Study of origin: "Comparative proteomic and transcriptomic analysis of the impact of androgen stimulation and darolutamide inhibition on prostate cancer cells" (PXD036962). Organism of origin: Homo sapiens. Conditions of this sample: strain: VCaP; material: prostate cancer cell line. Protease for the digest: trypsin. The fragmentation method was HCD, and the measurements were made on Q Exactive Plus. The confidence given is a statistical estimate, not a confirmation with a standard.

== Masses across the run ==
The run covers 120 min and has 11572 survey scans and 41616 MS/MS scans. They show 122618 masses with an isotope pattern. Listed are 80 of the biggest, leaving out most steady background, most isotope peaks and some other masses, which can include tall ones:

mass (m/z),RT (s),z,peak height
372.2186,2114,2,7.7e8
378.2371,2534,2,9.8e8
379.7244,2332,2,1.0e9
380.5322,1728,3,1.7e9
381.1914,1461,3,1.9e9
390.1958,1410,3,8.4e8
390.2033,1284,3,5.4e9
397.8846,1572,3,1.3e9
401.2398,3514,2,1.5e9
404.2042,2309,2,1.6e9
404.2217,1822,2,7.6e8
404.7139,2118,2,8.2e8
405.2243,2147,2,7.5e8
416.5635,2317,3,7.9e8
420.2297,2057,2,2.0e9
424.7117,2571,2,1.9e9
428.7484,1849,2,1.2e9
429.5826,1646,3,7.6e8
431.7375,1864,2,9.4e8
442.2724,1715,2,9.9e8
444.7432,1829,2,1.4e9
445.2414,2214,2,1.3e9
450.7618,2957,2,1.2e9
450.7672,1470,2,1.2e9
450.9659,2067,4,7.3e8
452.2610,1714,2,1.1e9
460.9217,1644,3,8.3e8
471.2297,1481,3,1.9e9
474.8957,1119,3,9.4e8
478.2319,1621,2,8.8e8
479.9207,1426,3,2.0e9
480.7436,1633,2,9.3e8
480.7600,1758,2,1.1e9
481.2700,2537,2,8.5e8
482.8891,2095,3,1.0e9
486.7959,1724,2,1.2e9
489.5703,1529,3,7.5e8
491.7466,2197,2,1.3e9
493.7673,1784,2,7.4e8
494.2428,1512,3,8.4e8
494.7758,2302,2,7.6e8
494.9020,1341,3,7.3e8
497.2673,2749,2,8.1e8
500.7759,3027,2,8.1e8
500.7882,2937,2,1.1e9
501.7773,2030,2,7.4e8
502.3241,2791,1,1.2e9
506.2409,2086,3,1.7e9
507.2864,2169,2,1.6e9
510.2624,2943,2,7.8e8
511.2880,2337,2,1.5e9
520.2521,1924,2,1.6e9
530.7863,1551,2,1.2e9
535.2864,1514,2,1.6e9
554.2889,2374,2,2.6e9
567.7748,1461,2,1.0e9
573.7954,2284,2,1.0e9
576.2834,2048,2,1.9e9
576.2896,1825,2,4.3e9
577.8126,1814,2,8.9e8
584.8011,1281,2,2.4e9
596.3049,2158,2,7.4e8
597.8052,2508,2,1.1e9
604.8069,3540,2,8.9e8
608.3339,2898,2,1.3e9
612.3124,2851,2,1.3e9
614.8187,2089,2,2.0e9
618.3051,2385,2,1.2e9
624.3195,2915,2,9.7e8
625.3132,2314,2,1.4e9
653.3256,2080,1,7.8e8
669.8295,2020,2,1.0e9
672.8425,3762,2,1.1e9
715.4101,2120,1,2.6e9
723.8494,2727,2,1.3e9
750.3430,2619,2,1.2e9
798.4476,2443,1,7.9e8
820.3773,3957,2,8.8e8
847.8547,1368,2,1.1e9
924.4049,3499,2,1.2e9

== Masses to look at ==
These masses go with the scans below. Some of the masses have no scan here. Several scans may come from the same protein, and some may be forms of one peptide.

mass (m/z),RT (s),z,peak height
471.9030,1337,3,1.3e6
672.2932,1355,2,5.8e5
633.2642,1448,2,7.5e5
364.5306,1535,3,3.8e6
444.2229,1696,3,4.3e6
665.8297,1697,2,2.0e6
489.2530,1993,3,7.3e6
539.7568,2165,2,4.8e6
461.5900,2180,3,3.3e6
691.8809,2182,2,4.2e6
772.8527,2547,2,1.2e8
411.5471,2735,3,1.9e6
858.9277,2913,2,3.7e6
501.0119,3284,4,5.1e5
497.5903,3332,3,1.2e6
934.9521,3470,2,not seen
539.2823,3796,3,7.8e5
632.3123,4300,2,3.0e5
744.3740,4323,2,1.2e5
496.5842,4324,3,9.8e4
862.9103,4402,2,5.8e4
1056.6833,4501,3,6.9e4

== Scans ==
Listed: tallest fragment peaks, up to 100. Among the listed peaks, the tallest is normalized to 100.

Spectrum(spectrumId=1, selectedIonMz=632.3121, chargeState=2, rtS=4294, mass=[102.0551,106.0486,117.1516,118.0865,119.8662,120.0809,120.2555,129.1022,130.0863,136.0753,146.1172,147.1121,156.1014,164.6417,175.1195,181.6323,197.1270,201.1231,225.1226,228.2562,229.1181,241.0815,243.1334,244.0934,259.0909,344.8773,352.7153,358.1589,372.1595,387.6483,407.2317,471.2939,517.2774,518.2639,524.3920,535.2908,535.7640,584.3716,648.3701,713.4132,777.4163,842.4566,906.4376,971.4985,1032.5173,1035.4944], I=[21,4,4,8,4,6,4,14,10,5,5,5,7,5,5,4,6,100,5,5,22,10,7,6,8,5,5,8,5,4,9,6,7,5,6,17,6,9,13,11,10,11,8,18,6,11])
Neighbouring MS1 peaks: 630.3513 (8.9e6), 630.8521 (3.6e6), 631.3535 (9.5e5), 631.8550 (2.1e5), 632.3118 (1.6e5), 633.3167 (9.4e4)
Likeliest peptide: DLEEEIQM(+15.99)LK
Assignment confidence: 0.99
Competing matches: none
Fragment matches:
mz,ion
147.1121,y1
407.2317,y3
535.2908,y4
648.3701,y5
777.4163,y6
1035.4944,y8
518.2639,y8(2+)
229.1181,b2
358.1589,b3
129.1022,y1-H2O
130.0863,y1-NH3
471.2939,y4-CH4SO
517.2774,y4-H2O
584.3716,y5-CH4SO
713.4132,y6-CH4SO
842.4566,y7-CH4SO
971.4985,y8-CH4SO
201.1231,a2
225.1226,internal-LE-H2O
241.0815,internal-EE-H2O
243.1334,internal-LE
259.0909,internal-EE
102.0551,E immonium

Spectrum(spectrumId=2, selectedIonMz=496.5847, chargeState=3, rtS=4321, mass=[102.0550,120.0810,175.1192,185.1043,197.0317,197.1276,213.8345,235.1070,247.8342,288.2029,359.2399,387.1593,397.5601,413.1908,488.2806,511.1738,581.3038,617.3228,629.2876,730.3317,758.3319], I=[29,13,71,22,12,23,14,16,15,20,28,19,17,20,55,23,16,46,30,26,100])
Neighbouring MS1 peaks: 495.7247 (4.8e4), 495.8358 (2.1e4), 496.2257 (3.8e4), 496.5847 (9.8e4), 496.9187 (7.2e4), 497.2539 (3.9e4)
Likeliest peptide: DDRIEELEEALR
Assignment confidence: 0.99
Competing matches: none
Fragment matches:
mz,ion
175.1192,y1
288.2029,y2
359.2399,y3
488.2806,y4
617.3228,y5
387.1593,b3
629.2876,b5
758.3319,b6
730.3317,a6
102.0550,E immonium

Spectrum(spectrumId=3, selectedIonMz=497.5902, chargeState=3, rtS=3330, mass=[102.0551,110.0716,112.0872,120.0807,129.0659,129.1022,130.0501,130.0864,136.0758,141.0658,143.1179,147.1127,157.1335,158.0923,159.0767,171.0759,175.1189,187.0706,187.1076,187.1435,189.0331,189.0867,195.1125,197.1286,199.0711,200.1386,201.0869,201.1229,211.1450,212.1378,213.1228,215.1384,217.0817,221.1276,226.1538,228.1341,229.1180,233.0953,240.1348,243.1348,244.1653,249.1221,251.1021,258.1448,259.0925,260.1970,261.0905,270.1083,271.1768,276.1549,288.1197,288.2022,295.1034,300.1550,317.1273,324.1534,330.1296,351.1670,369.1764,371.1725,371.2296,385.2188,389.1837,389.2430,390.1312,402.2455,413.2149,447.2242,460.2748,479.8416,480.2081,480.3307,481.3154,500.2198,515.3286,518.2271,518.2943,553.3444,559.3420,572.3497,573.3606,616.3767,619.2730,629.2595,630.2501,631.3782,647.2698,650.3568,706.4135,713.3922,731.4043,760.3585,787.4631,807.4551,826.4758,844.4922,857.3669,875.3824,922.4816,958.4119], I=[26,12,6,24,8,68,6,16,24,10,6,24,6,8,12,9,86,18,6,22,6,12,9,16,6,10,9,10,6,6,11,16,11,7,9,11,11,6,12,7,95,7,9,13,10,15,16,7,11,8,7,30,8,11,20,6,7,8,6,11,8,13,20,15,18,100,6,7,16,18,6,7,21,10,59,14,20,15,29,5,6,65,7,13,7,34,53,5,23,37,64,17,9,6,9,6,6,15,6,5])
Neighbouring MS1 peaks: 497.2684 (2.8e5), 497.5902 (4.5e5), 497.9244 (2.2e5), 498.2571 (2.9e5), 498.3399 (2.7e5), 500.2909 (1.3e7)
Likeliest peptide: KEMEELDTLNIR
Assignment confidence: 0.99
Competing matches: none
Fragment matches:
mz,ion
175.1189,y1
288.2022,y2
402.2455,y3
515.3286,y4
616.3767,y5
731.4043,y6
844.4922,y7
258.1448,b2
389.1837,b3
518.2271,b4
647.2698,b5
760.3585,b6
875.3824,b7
158.0923,y1-NH3
271.1768,y2-NH3
385.2188,y3-NH3
713.3922,y6-H2O
826.4758,y7-H2O
240.1348,b2-H2O
371.1725,b3-H2O
500.2198,b4-H2O
251.1021,b4-NH3(2+)
629.2595,b5-H2O
857.3669,b7-H2O
958.4119,b8-H2O
480.2081,b8-NH3(2+)
619.2730,a5
187.1435,internal-TL-CO
189.0867,internal-DT-CO
197.1286,internal-TL-H2O
199.0711,internal-DT-H2O
200.1386,internal-LN-CO
201.1229,internal-LD-CO
215.1384,internal-TL
217.0817,internal-DT
228.1341,internal-LN
229.1180,internal-LD
233.0953,internal-EM-CO
243.1348,internal-EL
259.0925,internal-EE
261.0905,internal-EM
390.1312,internal-EME
102.0551,E immonium
112.0872,R-NH3 immonium

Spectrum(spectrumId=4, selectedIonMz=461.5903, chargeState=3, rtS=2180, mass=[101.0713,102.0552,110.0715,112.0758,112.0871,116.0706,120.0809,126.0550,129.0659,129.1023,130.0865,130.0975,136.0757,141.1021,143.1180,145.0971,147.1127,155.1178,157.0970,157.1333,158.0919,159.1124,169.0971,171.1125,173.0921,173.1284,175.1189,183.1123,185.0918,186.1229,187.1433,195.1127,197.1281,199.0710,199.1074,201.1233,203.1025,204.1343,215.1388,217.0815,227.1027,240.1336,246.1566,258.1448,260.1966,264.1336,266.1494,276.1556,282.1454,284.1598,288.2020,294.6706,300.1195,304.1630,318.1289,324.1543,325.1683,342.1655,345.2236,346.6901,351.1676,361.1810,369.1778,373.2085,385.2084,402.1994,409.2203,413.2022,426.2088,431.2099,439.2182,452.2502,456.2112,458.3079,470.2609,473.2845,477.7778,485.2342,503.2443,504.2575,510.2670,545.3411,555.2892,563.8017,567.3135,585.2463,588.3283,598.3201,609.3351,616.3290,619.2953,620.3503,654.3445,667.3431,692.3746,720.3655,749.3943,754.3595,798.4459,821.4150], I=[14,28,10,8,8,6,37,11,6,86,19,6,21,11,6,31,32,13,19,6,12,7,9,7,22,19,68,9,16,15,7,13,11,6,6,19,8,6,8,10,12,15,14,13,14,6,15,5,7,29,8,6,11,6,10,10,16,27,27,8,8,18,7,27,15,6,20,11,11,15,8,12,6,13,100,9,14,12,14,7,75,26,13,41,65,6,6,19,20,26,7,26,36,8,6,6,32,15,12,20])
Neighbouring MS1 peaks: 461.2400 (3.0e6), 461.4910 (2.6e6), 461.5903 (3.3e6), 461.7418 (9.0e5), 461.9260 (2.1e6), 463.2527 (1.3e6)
Likeliest peptide: GKSETILSPPPEK
Assignment confidence: 0.99
Competing matches: none
Fragment matches:
mz,ion
147.1127,y1
276.1556,y2
373.2085,y3
470.2609,y4
567.3135,y5
284.1598,y5(2+)
654.3445,y6
186.1229,b2
402.1994,b4
503.2443,b5
616.3290,b6
129.1023,y1-H2O
130.0865,y1-NH3
258.1448,y2-H2O
452.2502,y4-H2O
169.0971,b2-NH3
485.2342,b5-H2O
598.3201,b6-H2O
264.1336,internal-SPP-H2O
282.1454,internal-SPP
300.1195,internal-SET-H2O
318.1289,internal-SET
324.1543,internal-PPE
431.2099,internal-SETI
102.0552,E immonium
Probably mixed in: TAEFQVAR/2 at m/z 461.24, with b2 173.0921, y1 175.1189, y2 246.1566, y3 345.2236, y4 473.2845, y5 620.3503, y6 749.3943

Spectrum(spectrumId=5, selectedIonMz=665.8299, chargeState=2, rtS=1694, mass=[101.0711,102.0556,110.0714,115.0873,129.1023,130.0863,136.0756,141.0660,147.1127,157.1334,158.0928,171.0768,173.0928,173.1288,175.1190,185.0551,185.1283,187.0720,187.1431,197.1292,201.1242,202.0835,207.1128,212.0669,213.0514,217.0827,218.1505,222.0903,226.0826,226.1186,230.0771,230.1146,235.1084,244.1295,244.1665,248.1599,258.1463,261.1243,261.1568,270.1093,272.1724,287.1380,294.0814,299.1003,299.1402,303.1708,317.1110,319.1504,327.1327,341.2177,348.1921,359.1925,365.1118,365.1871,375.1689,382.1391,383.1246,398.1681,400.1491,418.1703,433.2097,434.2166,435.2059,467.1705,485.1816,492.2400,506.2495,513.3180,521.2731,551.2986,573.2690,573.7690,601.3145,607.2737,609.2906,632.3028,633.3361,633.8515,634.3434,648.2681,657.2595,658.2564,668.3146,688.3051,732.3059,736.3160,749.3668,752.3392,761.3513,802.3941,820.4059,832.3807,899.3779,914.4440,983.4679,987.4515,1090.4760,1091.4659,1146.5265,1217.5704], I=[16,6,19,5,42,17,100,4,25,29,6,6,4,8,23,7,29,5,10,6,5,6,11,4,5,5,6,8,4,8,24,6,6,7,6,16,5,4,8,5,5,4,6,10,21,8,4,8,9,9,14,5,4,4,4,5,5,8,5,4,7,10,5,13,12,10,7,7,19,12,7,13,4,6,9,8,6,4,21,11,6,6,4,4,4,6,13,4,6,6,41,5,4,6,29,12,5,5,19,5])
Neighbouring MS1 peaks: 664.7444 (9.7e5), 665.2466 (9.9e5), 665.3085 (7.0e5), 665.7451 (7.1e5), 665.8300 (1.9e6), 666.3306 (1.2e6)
Likeliest peptide: LAYYADKEETK
Assignment confidence: 0.99
Competing matches: none
Fragment matches:
mz,ion
147.1127,y1
248.1599,y2
506.2495,y4
634.3434,y5
749.3668,y6
820.4059,y7
983.4679,y8
492.2400,y8(2+)
1146.5265,y9
573.7690,y9(2+)
1217.5704,y10
609.2906,y10(2+)
185.1283,b2
348.1921,b3
129.1023,y1-H2O
130.0863,y1-NH3
359.1925,y3-H2O
802.3941,y7-H2O
157.1334,a2
398.1681,internal-AYY
102.0556,E immonium
136.0756,Y immonium

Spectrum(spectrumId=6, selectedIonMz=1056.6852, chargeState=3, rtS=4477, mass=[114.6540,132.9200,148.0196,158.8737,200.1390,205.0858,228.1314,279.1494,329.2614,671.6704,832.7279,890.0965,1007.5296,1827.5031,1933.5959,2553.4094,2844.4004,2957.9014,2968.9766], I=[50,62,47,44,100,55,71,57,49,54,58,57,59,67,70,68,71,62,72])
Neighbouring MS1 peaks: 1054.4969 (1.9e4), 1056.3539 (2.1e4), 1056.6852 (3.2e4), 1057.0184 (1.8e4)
Likeliest peptide: no peptide assigned

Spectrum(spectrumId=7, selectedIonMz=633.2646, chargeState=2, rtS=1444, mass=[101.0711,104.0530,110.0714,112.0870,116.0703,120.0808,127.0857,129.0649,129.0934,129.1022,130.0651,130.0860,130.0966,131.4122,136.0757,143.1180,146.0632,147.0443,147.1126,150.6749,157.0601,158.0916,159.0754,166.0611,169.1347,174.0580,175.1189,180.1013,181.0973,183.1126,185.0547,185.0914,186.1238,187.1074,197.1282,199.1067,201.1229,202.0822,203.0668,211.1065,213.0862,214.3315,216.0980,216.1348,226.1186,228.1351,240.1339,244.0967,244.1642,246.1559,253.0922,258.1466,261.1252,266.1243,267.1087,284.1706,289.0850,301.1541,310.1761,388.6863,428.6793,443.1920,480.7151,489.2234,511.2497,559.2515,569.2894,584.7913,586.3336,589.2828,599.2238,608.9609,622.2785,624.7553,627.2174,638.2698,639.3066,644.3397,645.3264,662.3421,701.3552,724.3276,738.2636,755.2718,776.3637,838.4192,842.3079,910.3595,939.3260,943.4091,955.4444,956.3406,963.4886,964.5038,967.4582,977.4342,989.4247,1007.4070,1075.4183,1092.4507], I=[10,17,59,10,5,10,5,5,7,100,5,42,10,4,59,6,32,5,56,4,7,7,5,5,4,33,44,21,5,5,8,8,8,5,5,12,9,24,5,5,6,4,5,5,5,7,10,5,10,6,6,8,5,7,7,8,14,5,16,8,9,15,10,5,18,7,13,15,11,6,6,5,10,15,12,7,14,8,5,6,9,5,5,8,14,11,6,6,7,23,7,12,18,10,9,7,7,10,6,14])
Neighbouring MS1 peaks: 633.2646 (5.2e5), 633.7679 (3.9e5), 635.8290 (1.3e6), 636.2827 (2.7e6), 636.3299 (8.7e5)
Likeliest peptide: (+42.01)-MDSNHQSNYK
Assignment confidence: 0.99
Competing matches: none
Fragment matches:
mz,ion
147.1126,y1
310.1761,y2
511.2497,y4
639.3066,y5
776.3637,y6
388.6863,y6(2+)
977.4342,y8
489.2234,y8(2+)
1092.4507,y9
174.0580,b1
289.0850,b2
627.2174,b5
755.2718,b6
842.3079,b7
956.3406,b8
129.1022,y1-H2O
130.0860,y1-NH3
622.2785,y5-NH3
480.7151,y8-NH3(2+)
939.3260,b8-NH3
146.0632,a1
599.2238,a5
624.7553,p-NH3(2+)
185.0547,internal-DS-H2O
202.0822,internal-SN
203.0668,internal-DS
216.0980,internal-QS
266.1243,internal-HQ
101.0711,Q immonium
104.0530,M immonium
110.0714,H immonium
136.0757,Y immonium

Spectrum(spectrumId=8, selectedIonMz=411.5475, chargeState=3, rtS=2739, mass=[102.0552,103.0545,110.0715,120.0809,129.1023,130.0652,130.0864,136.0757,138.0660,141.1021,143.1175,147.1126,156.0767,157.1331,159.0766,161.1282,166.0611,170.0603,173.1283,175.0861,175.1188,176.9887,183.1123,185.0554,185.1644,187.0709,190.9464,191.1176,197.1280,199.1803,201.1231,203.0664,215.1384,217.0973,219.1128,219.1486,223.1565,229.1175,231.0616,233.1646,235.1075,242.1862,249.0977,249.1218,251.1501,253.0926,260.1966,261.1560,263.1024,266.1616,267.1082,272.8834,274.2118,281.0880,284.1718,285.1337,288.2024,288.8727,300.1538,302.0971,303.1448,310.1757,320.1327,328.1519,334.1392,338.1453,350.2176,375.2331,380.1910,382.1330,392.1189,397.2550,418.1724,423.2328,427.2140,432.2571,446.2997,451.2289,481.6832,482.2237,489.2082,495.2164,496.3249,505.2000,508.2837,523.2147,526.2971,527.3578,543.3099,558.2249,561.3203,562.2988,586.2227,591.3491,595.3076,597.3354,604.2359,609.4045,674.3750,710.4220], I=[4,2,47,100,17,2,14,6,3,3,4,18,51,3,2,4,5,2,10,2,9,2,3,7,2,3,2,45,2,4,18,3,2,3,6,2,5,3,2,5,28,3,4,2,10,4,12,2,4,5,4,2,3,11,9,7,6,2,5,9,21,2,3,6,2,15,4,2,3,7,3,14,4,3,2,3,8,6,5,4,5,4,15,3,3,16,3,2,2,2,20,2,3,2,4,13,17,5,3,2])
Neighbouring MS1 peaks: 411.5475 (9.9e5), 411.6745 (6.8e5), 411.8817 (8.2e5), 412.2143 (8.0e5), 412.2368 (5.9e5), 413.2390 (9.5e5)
Likeliest peptide: (+27.99)-HDELLAEHIK
Assignment confidence: 0.85
Competing matches: none
Fragment matches:
mz,ion
147.1126,y1
260.1966,y2
397.2550,y3
526.2971,y4
597.3354,y5
710.4220,y6
166.0611,b1
281.0880,b2
523.2147,b4
129.1023,y1-H2O
130.0864,y1-NH3
242.1862,y2-H2O
508.2837,y4-H2O
392.1189,b3-H2O
505.2000,b4-H2O
138.0660,a1
253.0926,a2
382.1330,a3
495.2164,a4
320.1327,internal-AEH-H2O
338.1453,internal-AEH
380.1910,internal-EHI
451.2289,internal-LAEH
102.0552,E immonium
110.0715,H immonium

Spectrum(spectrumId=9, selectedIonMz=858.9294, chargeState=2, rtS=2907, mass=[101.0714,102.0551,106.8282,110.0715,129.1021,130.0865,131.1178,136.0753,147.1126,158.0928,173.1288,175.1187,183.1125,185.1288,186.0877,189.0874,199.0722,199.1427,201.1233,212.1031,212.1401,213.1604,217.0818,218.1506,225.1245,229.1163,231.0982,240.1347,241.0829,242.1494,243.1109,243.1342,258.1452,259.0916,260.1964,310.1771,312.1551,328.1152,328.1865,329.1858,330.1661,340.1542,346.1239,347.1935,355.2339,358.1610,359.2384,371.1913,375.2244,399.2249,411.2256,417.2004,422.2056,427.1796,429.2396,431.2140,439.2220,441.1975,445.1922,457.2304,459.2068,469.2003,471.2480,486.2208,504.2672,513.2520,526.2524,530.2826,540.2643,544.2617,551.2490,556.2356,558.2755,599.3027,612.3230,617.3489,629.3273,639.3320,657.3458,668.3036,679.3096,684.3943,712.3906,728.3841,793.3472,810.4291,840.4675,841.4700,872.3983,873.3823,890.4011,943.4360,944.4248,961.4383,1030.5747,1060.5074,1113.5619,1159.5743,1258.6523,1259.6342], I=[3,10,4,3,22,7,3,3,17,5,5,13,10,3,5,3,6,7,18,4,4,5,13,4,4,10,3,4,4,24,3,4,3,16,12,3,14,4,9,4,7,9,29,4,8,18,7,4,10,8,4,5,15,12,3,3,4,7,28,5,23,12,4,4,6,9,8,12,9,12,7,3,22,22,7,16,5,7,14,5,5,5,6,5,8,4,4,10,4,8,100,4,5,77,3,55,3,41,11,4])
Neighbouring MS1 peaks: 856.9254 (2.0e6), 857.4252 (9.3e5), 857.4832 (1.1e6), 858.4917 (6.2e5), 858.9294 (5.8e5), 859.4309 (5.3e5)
Likeliest peptide: LSEEVVVAPNQESGMK
Assignment confidence: 0.99
Competing matches: none
Fragment matches:
mz,ion
147.1126,y1
422.2056,y4
551.2490,y5
679.3096,y6
793.3472,y7
890.4011,y8
961.4383,y9
1060.5074,y10
1159.5743,y11
1258.6523,y12
201.1233,b2
330.1661,b3
459.2068,b4
558.2755,b5
657.3458,b6
129.1021,y1-H2O
130.0865,y1-NH3
872.3983,y8-H2O
873.3823,y8-NH3
943.4360,y9-H2O
183.1125,b2-H2O
312.1551,b3-H2O
441.1975,b4-H2O
540.2643,b5-H2O
639.3320,b6-H2O
173.1288,a2
431.2140,a4
530.2826,a5
189.0874,internal-SE-CO
199.0722,internal-SE-H2O
199.1427,internal-VV
212.1031,internal-PN
217.0818,internal-SE
229.1163,internal-EV
231.0982,internal-EE-CO
241.0829,internal-EE-H2O
259.0916,internal-EE
310.1771,internal-EVV-H2O
328.1152,internal-SEE-H2O
328.1865,internal-EVV
346.1239,internal-SEE
358.1610,internal-EEV
445.1922,internal-SEEV
457.2304,internal-EEVV
469.2003,internal-PNQE
556.2356,internal-PNQES
101.0714,Q immonium
102.0551,E immonium

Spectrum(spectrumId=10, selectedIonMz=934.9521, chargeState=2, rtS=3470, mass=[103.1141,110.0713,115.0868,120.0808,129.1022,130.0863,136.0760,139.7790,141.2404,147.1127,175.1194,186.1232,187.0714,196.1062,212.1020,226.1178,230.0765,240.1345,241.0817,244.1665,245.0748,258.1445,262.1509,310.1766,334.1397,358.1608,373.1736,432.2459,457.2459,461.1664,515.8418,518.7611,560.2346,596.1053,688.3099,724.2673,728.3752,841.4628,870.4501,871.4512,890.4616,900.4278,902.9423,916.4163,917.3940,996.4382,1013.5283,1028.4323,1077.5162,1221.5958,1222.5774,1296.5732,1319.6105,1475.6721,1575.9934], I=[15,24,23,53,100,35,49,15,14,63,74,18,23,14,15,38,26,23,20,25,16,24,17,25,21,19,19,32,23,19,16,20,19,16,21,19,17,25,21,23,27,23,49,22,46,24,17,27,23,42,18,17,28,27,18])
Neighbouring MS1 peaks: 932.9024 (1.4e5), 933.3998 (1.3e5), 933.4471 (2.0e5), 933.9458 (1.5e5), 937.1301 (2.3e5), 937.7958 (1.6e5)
Likeliest peptide: KEDLELIM(+15.99)TEM(+15.99)EISR
Assignment confidence: 0.90
Competing matches: none
Fragment matches:
mz,ion
175.1194,y1
262.1509,y2
1028.4323,y8
258.1445,b2
373.1736,b3
728.3752,b6
841.4628,b7
1077.5162,y9-CH4SO
240.1345,b2-H2O

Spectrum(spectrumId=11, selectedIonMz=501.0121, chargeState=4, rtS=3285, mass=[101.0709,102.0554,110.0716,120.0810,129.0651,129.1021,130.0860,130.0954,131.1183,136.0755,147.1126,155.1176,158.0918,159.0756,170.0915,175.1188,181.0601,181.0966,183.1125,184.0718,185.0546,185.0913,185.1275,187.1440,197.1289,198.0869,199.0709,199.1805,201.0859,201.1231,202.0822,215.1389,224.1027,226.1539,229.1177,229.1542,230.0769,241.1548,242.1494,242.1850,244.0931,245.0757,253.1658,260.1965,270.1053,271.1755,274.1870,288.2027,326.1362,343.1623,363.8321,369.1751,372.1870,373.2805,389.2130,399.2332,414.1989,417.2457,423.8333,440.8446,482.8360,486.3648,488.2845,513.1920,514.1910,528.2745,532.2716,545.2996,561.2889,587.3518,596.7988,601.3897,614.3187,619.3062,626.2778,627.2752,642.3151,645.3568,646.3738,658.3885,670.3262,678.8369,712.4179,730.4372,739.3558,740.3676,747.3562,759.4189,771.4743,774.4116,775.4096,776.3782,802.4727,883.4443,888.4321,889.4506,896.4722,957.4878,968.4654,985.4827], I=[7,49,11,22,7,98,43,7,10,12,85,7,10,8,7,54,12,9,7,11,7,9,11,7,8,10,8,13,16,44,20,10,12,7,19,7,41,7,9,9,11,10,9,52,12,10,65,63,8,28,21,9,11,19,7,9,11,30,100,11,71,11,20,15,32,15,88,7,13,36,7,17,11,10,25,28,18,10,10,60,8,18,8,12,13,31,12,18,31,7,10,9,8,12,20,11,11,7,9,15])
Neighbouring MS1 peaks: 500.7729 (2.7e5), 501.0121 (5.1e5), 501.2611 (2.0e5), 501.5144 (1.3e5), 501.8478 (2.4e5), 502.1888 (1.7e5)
Likeliest peptide: LREENETLKNEIDELR
Assignment confidence: 0.99
Competing matches: none
Fragment matches:
mz,ion
175.1188,y1
288.2027,y2
417.2457,y3
532.2716,y4
645.3568,y5
888.4321,y7
399.2332,b3
528.2745,b4
642.3151,b5
985.4827,b8
614.3187,b10(2+)
678.8369,b11(2+)
158.0918,y1-NH3
271.1755,y2-NH3
253.1658,b2-NH3
968.4654,b8-NH3
670.3262,b11-NH3(2+)
102.0554,E immonium

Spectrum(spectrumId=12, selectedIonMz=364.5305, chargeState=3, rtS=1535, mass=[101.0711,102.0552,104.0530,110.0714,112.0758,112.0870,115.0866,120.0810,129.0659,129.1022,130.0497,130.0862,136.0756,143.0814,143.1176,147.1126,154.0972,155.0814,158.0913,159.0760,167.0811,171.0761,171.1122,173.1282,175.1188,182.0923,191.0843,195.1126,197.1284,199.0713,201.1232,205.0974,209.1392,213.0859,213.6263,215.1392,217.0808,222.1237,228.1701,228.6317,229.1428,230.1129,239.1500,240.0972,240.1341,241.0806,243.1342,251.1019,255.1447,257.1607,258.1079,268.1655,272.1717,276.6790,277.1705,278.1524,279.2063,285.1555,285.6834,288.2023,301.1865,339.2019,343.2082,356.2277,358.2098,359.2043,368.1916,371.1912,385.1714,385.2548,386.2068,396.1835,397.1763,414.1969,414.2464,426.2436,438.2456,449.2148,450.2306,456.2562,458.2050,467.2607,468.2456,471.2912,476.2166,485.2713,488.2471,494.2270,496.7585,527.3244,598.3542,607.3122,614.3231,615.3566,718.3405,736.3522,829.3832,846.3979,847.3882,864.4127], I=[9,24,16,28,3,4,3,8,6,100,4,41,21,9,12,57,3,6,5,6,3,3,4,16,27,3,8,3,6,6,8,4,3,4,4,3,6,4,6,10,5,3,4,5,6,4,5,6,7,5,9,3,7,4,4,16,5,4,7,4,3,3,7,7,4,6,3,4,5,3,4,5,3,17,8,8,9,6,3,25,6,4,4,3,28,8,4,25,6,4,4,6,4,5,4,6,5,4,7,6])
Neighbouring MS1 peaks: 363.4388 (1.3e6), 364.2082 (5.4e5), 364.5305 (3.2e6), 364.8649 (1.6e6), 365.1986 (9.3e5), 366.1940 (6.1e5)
Likeliest peptide: VKQELESMK
Assignment confidence: 0.99
Competing matches: none
Fragment matches:
mz,ion
147.1126,y1
278.1524,y2
494.2270,y4
607.3122,y5
736.3522,y6
864.4127,y7
496.7585,y8(2+)
228.1701,b2
356.2277,b3
485.2713,b4
598.3542,b5
129.1022,y1-H2O
130.0862,y1-NH3
476.2166,y4-H2O
718.3405,y6-H2O
846.3979,y7-H2O
847.3882,y7-NH3
488.2471,y8-NH3(2+)
339.2019,b3-NH3
467.2607,b4-H2O
468.2456,b4-NH3
371.1912,internal-QEL
101.0711,Q immonium
102.0552,E immonium
104.0530,M immonium

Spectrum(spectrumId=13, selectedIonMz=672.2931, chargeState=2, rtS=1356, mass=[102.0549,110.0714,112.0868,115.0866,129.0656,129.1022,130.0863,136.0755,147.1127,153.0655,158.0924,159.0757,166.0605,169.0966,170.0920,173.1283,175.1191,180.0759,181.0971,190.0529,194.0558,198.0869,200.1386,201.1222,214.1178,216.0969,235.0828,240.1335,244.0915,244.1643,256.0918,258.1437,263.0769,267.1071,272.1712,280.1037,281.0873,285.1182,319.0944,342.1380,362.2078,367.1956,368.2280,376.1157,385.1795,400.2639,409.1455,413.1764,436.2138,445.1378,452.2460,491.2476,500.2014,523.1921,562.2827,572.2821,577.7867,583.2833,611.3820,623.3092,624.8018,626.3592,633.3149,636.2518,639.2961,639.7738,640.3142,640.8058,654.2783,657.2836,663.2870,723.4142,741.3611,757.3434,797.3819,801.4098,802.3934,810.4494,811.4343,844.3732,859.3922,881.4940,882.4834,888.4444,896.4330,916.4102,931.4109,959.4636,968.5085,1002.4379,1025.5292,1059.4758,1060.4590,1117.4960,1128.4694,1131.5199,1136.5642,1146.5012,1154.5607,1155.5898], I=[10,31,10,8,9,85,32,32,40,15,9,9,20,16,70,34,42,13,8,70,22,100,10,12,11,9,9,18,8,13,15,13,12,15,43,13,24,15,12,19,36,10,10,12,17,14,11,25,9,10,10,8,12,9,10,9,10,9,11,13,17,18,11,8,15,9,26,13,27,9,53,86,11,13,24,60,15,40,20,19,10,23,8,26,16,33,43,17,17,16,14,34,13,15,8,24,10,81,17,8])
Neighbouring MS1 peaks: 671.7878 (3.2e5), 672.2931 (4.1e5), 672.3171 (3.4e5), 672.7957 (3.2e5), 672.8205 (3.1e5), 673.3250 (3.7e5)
Likeliest peptide: QS(-18.01)SGASSSSFSSSR
Assignment confidence: 0.80
Competing matches: QSS(-18.01)GASSSSFSSSR, 0.05
Localization is not certain.
Fragment matches for the leading candidate:
mz,ion
175.1191,y1
436.2138,y4
583.2833,y5
757.3434,y7
844.3732,y8
931.4109,y9
1002.4379,y10
1059.4758,y11
1146.5012,y12
198.0869,b2
285.1182,b3
342.1380,b4
413.1764,b5
500.2014,b6
158.0924,y1-NH3
1128.4694,y12-H2O
180.0759,b2-H2O
267.1071,b3-H2O
170.0920,a2
385.1795,a5
663.2870,p-H2O(2+)
216.0969,internal-SGA
112.0868,R-NH3 immonium

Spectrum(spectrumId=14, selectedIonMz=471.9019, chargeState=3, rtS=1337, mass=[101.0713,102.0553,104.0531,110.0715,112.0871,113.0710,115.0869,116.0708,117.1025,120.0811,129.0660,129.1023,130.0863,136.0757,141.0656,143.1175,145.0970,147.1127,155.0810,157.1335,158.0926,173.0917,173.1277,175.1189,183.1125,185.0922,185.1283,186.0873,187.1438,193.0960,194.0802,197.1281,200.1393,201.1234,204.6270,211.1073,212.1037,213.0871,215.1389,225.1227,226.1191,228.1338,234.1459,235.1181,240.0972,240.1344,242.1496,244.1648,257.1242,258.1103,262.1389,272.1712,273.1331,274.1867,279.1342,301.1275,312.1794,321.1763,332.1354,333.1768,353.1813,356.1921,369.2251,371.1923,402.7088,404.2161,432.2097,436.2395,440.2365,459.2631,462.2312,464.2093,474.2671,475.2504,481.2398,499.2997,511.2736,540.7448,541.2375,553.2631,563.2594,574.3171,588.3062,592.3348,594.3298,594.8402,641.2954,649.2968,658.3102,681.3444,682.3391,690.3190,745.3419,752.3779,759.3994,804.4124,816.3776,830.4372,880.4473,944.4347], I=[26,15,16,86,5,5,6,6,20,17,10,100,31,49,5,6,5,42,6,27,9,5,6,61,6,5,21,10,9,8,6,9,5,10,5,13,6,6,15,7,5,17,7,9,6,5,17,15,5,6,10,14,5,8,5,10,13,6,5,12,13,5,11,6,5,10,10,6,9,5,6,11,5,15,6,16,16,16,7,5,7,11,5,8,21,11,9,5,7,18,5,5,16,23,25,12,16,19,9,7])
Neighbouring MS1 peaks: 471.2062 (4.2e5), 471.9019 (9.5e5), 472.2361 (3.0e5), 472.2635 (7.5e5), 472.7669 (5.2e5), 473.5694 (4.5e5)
Likeliest peptide: VQELQASM(+15.99)AQHR
Assignment confidence: 0.99
Competing matches: none
Fragment matches:
mz,ion
175.1189,y1
312.1794,y2
440.2365,y3
511.2736,y4
658.3102,y5
745.3419,y6
816.3776,y7
944.4347,y8
353.1813,y9(3+)
228.1338,b2
158.0926,y1-NH3
681.3444,y6-CH4SO
752.3779,y7-CH4SO
464.2093,y8-NH3(2+)
649.2968,y11-NH3(2+)
211.1073,b2-NH3
200.1393,a2
371.1923,internal-QEL
101.0713,Q immonium
102.0553,E immonium
104.0531,M immonium
110.0715,H immonium
112.0871,R-NH3 immonium

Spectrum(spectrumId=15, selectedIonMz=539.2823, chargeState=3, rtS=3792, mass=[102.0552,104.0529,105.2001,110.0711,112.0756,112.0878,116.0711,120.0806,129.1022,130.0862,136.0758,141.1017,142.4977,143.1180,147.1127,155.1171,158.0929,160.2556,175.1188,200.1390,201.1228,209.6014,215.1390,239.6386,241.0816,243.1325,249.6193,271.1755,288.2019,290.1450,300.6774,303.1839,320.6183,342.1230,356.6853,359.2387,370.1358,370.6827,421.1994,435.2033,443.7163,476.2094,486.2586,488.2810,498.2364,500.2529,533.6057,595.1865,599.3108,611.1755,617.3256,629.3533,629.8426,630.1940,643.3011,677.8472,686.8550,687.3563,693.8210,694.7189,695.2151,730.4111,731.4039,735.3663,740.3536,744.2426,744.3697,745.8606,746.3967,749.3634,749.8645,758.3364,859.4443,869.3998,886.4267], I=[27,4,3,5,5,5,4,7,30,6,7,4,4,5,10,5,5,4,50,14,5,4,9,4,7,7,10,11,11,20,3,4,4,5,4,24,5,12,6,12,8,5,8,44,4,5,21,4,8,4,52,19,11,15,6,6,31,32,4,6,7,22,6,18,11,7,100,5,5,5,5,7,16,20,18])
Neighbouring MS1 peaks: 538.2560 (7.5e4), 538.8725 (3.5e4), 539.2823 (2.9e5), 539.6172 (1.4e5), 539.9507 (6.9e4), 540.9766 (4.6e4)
Compared with scan 2, the neutral mass is about 128.09 Da heavier. Shared peaks include scan 2's y1, y2, y3, y4 and y5. Shifted by that mass: scan 2's b6 to 886.4267 (b7 here).
Likeliest peptide: KDDRIEELEEALR
Assignment confidence: 0.99
Competing matches: none
Fragment matches:
mz,ion
175.1188,y1
288.2019,y2
359.2387,y3
488.2810,y4
617.3256,y5
730.4111,y6
859.4443,y7
686.8550,y11(2+)
744.3697,y12(2+)
886.4267,b7
443.7163,b7(2+)
500.2529,b8(2+)
158.0929,y1-NH3
271.1755,y2-NH3
599.3108,y5-H2O
677.8472,y11-H2O(2+)
735.3663,y12-H2O(2+)
498.2364,b4-NH3
249.6193,b4-NH3(2+)
740.3536,b6-NH3
370.6827,b6-NH3(2+)
869.3998,b7-NH3
435.2033,b7-NH3(2+)
533.6057,p-NH3(3+)
215.1390,internal-IE-CO
243.1325,internal-IE
102.0552,E immonium
112.0878,R-NH3 immonium
687.3563,y11(2+) M+1

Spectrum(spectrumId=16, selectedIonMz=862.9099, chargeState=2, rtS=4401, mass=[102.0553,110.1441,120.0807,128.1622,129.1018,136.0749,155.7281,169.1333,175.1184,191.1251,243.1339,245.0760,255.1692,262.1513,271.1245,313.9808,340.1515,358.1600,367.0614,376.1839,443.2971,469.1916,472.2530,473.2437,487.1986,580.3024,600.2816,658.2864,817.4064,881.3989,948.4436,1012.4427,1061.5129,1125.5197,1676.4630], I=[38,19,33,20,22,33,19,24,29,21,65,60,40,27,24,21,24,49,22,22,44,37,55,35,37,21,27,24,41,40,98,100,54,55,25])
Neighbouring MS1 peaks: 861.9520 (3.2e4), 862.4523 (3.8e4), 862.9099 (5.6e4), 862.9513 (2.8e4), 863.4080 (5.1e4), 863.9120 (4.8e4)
Likeliest peptide: EDLELIMTEM(+15.99)EISR
Assignment confidence: 0.99
Competing matches: none
Fragment matches:
mz,ion
175.1184,y1
262.1513,y2
881.3989,y7
1012.4427,y8
1125.5197,y9
245.0760,b2
358.1600,b3
487.1986,b4
600.2816,b5
817.4064,y7-CH4SO
948.4436,y8-CH4SO
340.1515,b3-H2O
469.1916,b4-H2O
102.0553,a1
243.1339,internal-LE

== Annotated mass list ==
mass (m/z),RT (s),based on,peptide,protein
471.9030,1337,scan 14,VQELQASM(+15.99)AQHR,PHLDB3
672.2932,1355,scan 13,QS(-18.01)SGASSSSFSSSR (site uncertain),DDX3X
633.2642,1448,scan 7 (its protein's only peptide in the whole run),(+42.01)-MDSNHQSNYK,ALKBH8 (rests on one peptide)
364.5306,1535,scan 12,VKQELESMK,ERC1
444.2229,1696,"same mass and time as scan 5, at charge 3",LAYYADKEETK,PHLDB3
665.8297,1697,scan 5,LAYYADKEETK,PHLDB3
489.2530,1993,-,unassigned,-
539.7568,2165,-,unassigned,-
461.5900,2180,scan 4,GKSETILSPPPEK,MACROH2A2
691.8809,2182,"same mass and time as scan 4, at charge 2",GKSETILSPPPEK,MACROH2A2
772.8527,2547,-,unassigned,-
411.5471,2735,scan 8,(+27.99)-HDELLAEHIK,INTS3
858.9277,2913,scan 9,LSEEVVVAPNQESGMK,ZC3H14
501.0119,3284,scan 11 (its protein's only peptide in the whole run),LREENETLKNEIDELR,MTCL3 (rests on one peptide)
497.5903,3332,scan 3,KEMEELDTLNIR,DCAF6
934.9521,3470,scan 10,KEDLELIM(+15.99)TEM(+15.99)EISR,HYPK
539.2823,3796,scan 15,KDDRIEELEEALR,ERC1
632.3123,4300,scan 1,DLEEEIQM(+15.99)LK,ERC1
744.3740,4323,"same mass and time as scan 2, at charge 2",DDRIEELEEALR,ERC1
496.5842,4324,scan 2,DDRIEELEEALR,ERC1
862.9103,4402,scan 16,EDLELIMTEM(+15.99)EISR,HYPK
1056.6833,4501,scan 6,unassigned,-

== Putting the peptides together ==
- Scans 1, 2, 12 and 15: 4 peptides of ELKS/Rab6-interacting/CAST family member 1 (ERC1, Q8IUD2). These scans cover residues 400-409, 835-847 and 884-892 of its 1116 residues.
- Scans 5 and 14: 2 peptides of Pleckstrin homology-like domain family B member 3 (PHLDB3, Q6NSJ2). These scans cover residues 264-275 and 563-573 of its 640 residues.
- Scans 10 and 16: 2 peptides of Huntingtin-interacting protein K (HYPK, Q9NX55). These scans cover residues 84-98 of its 121 residues.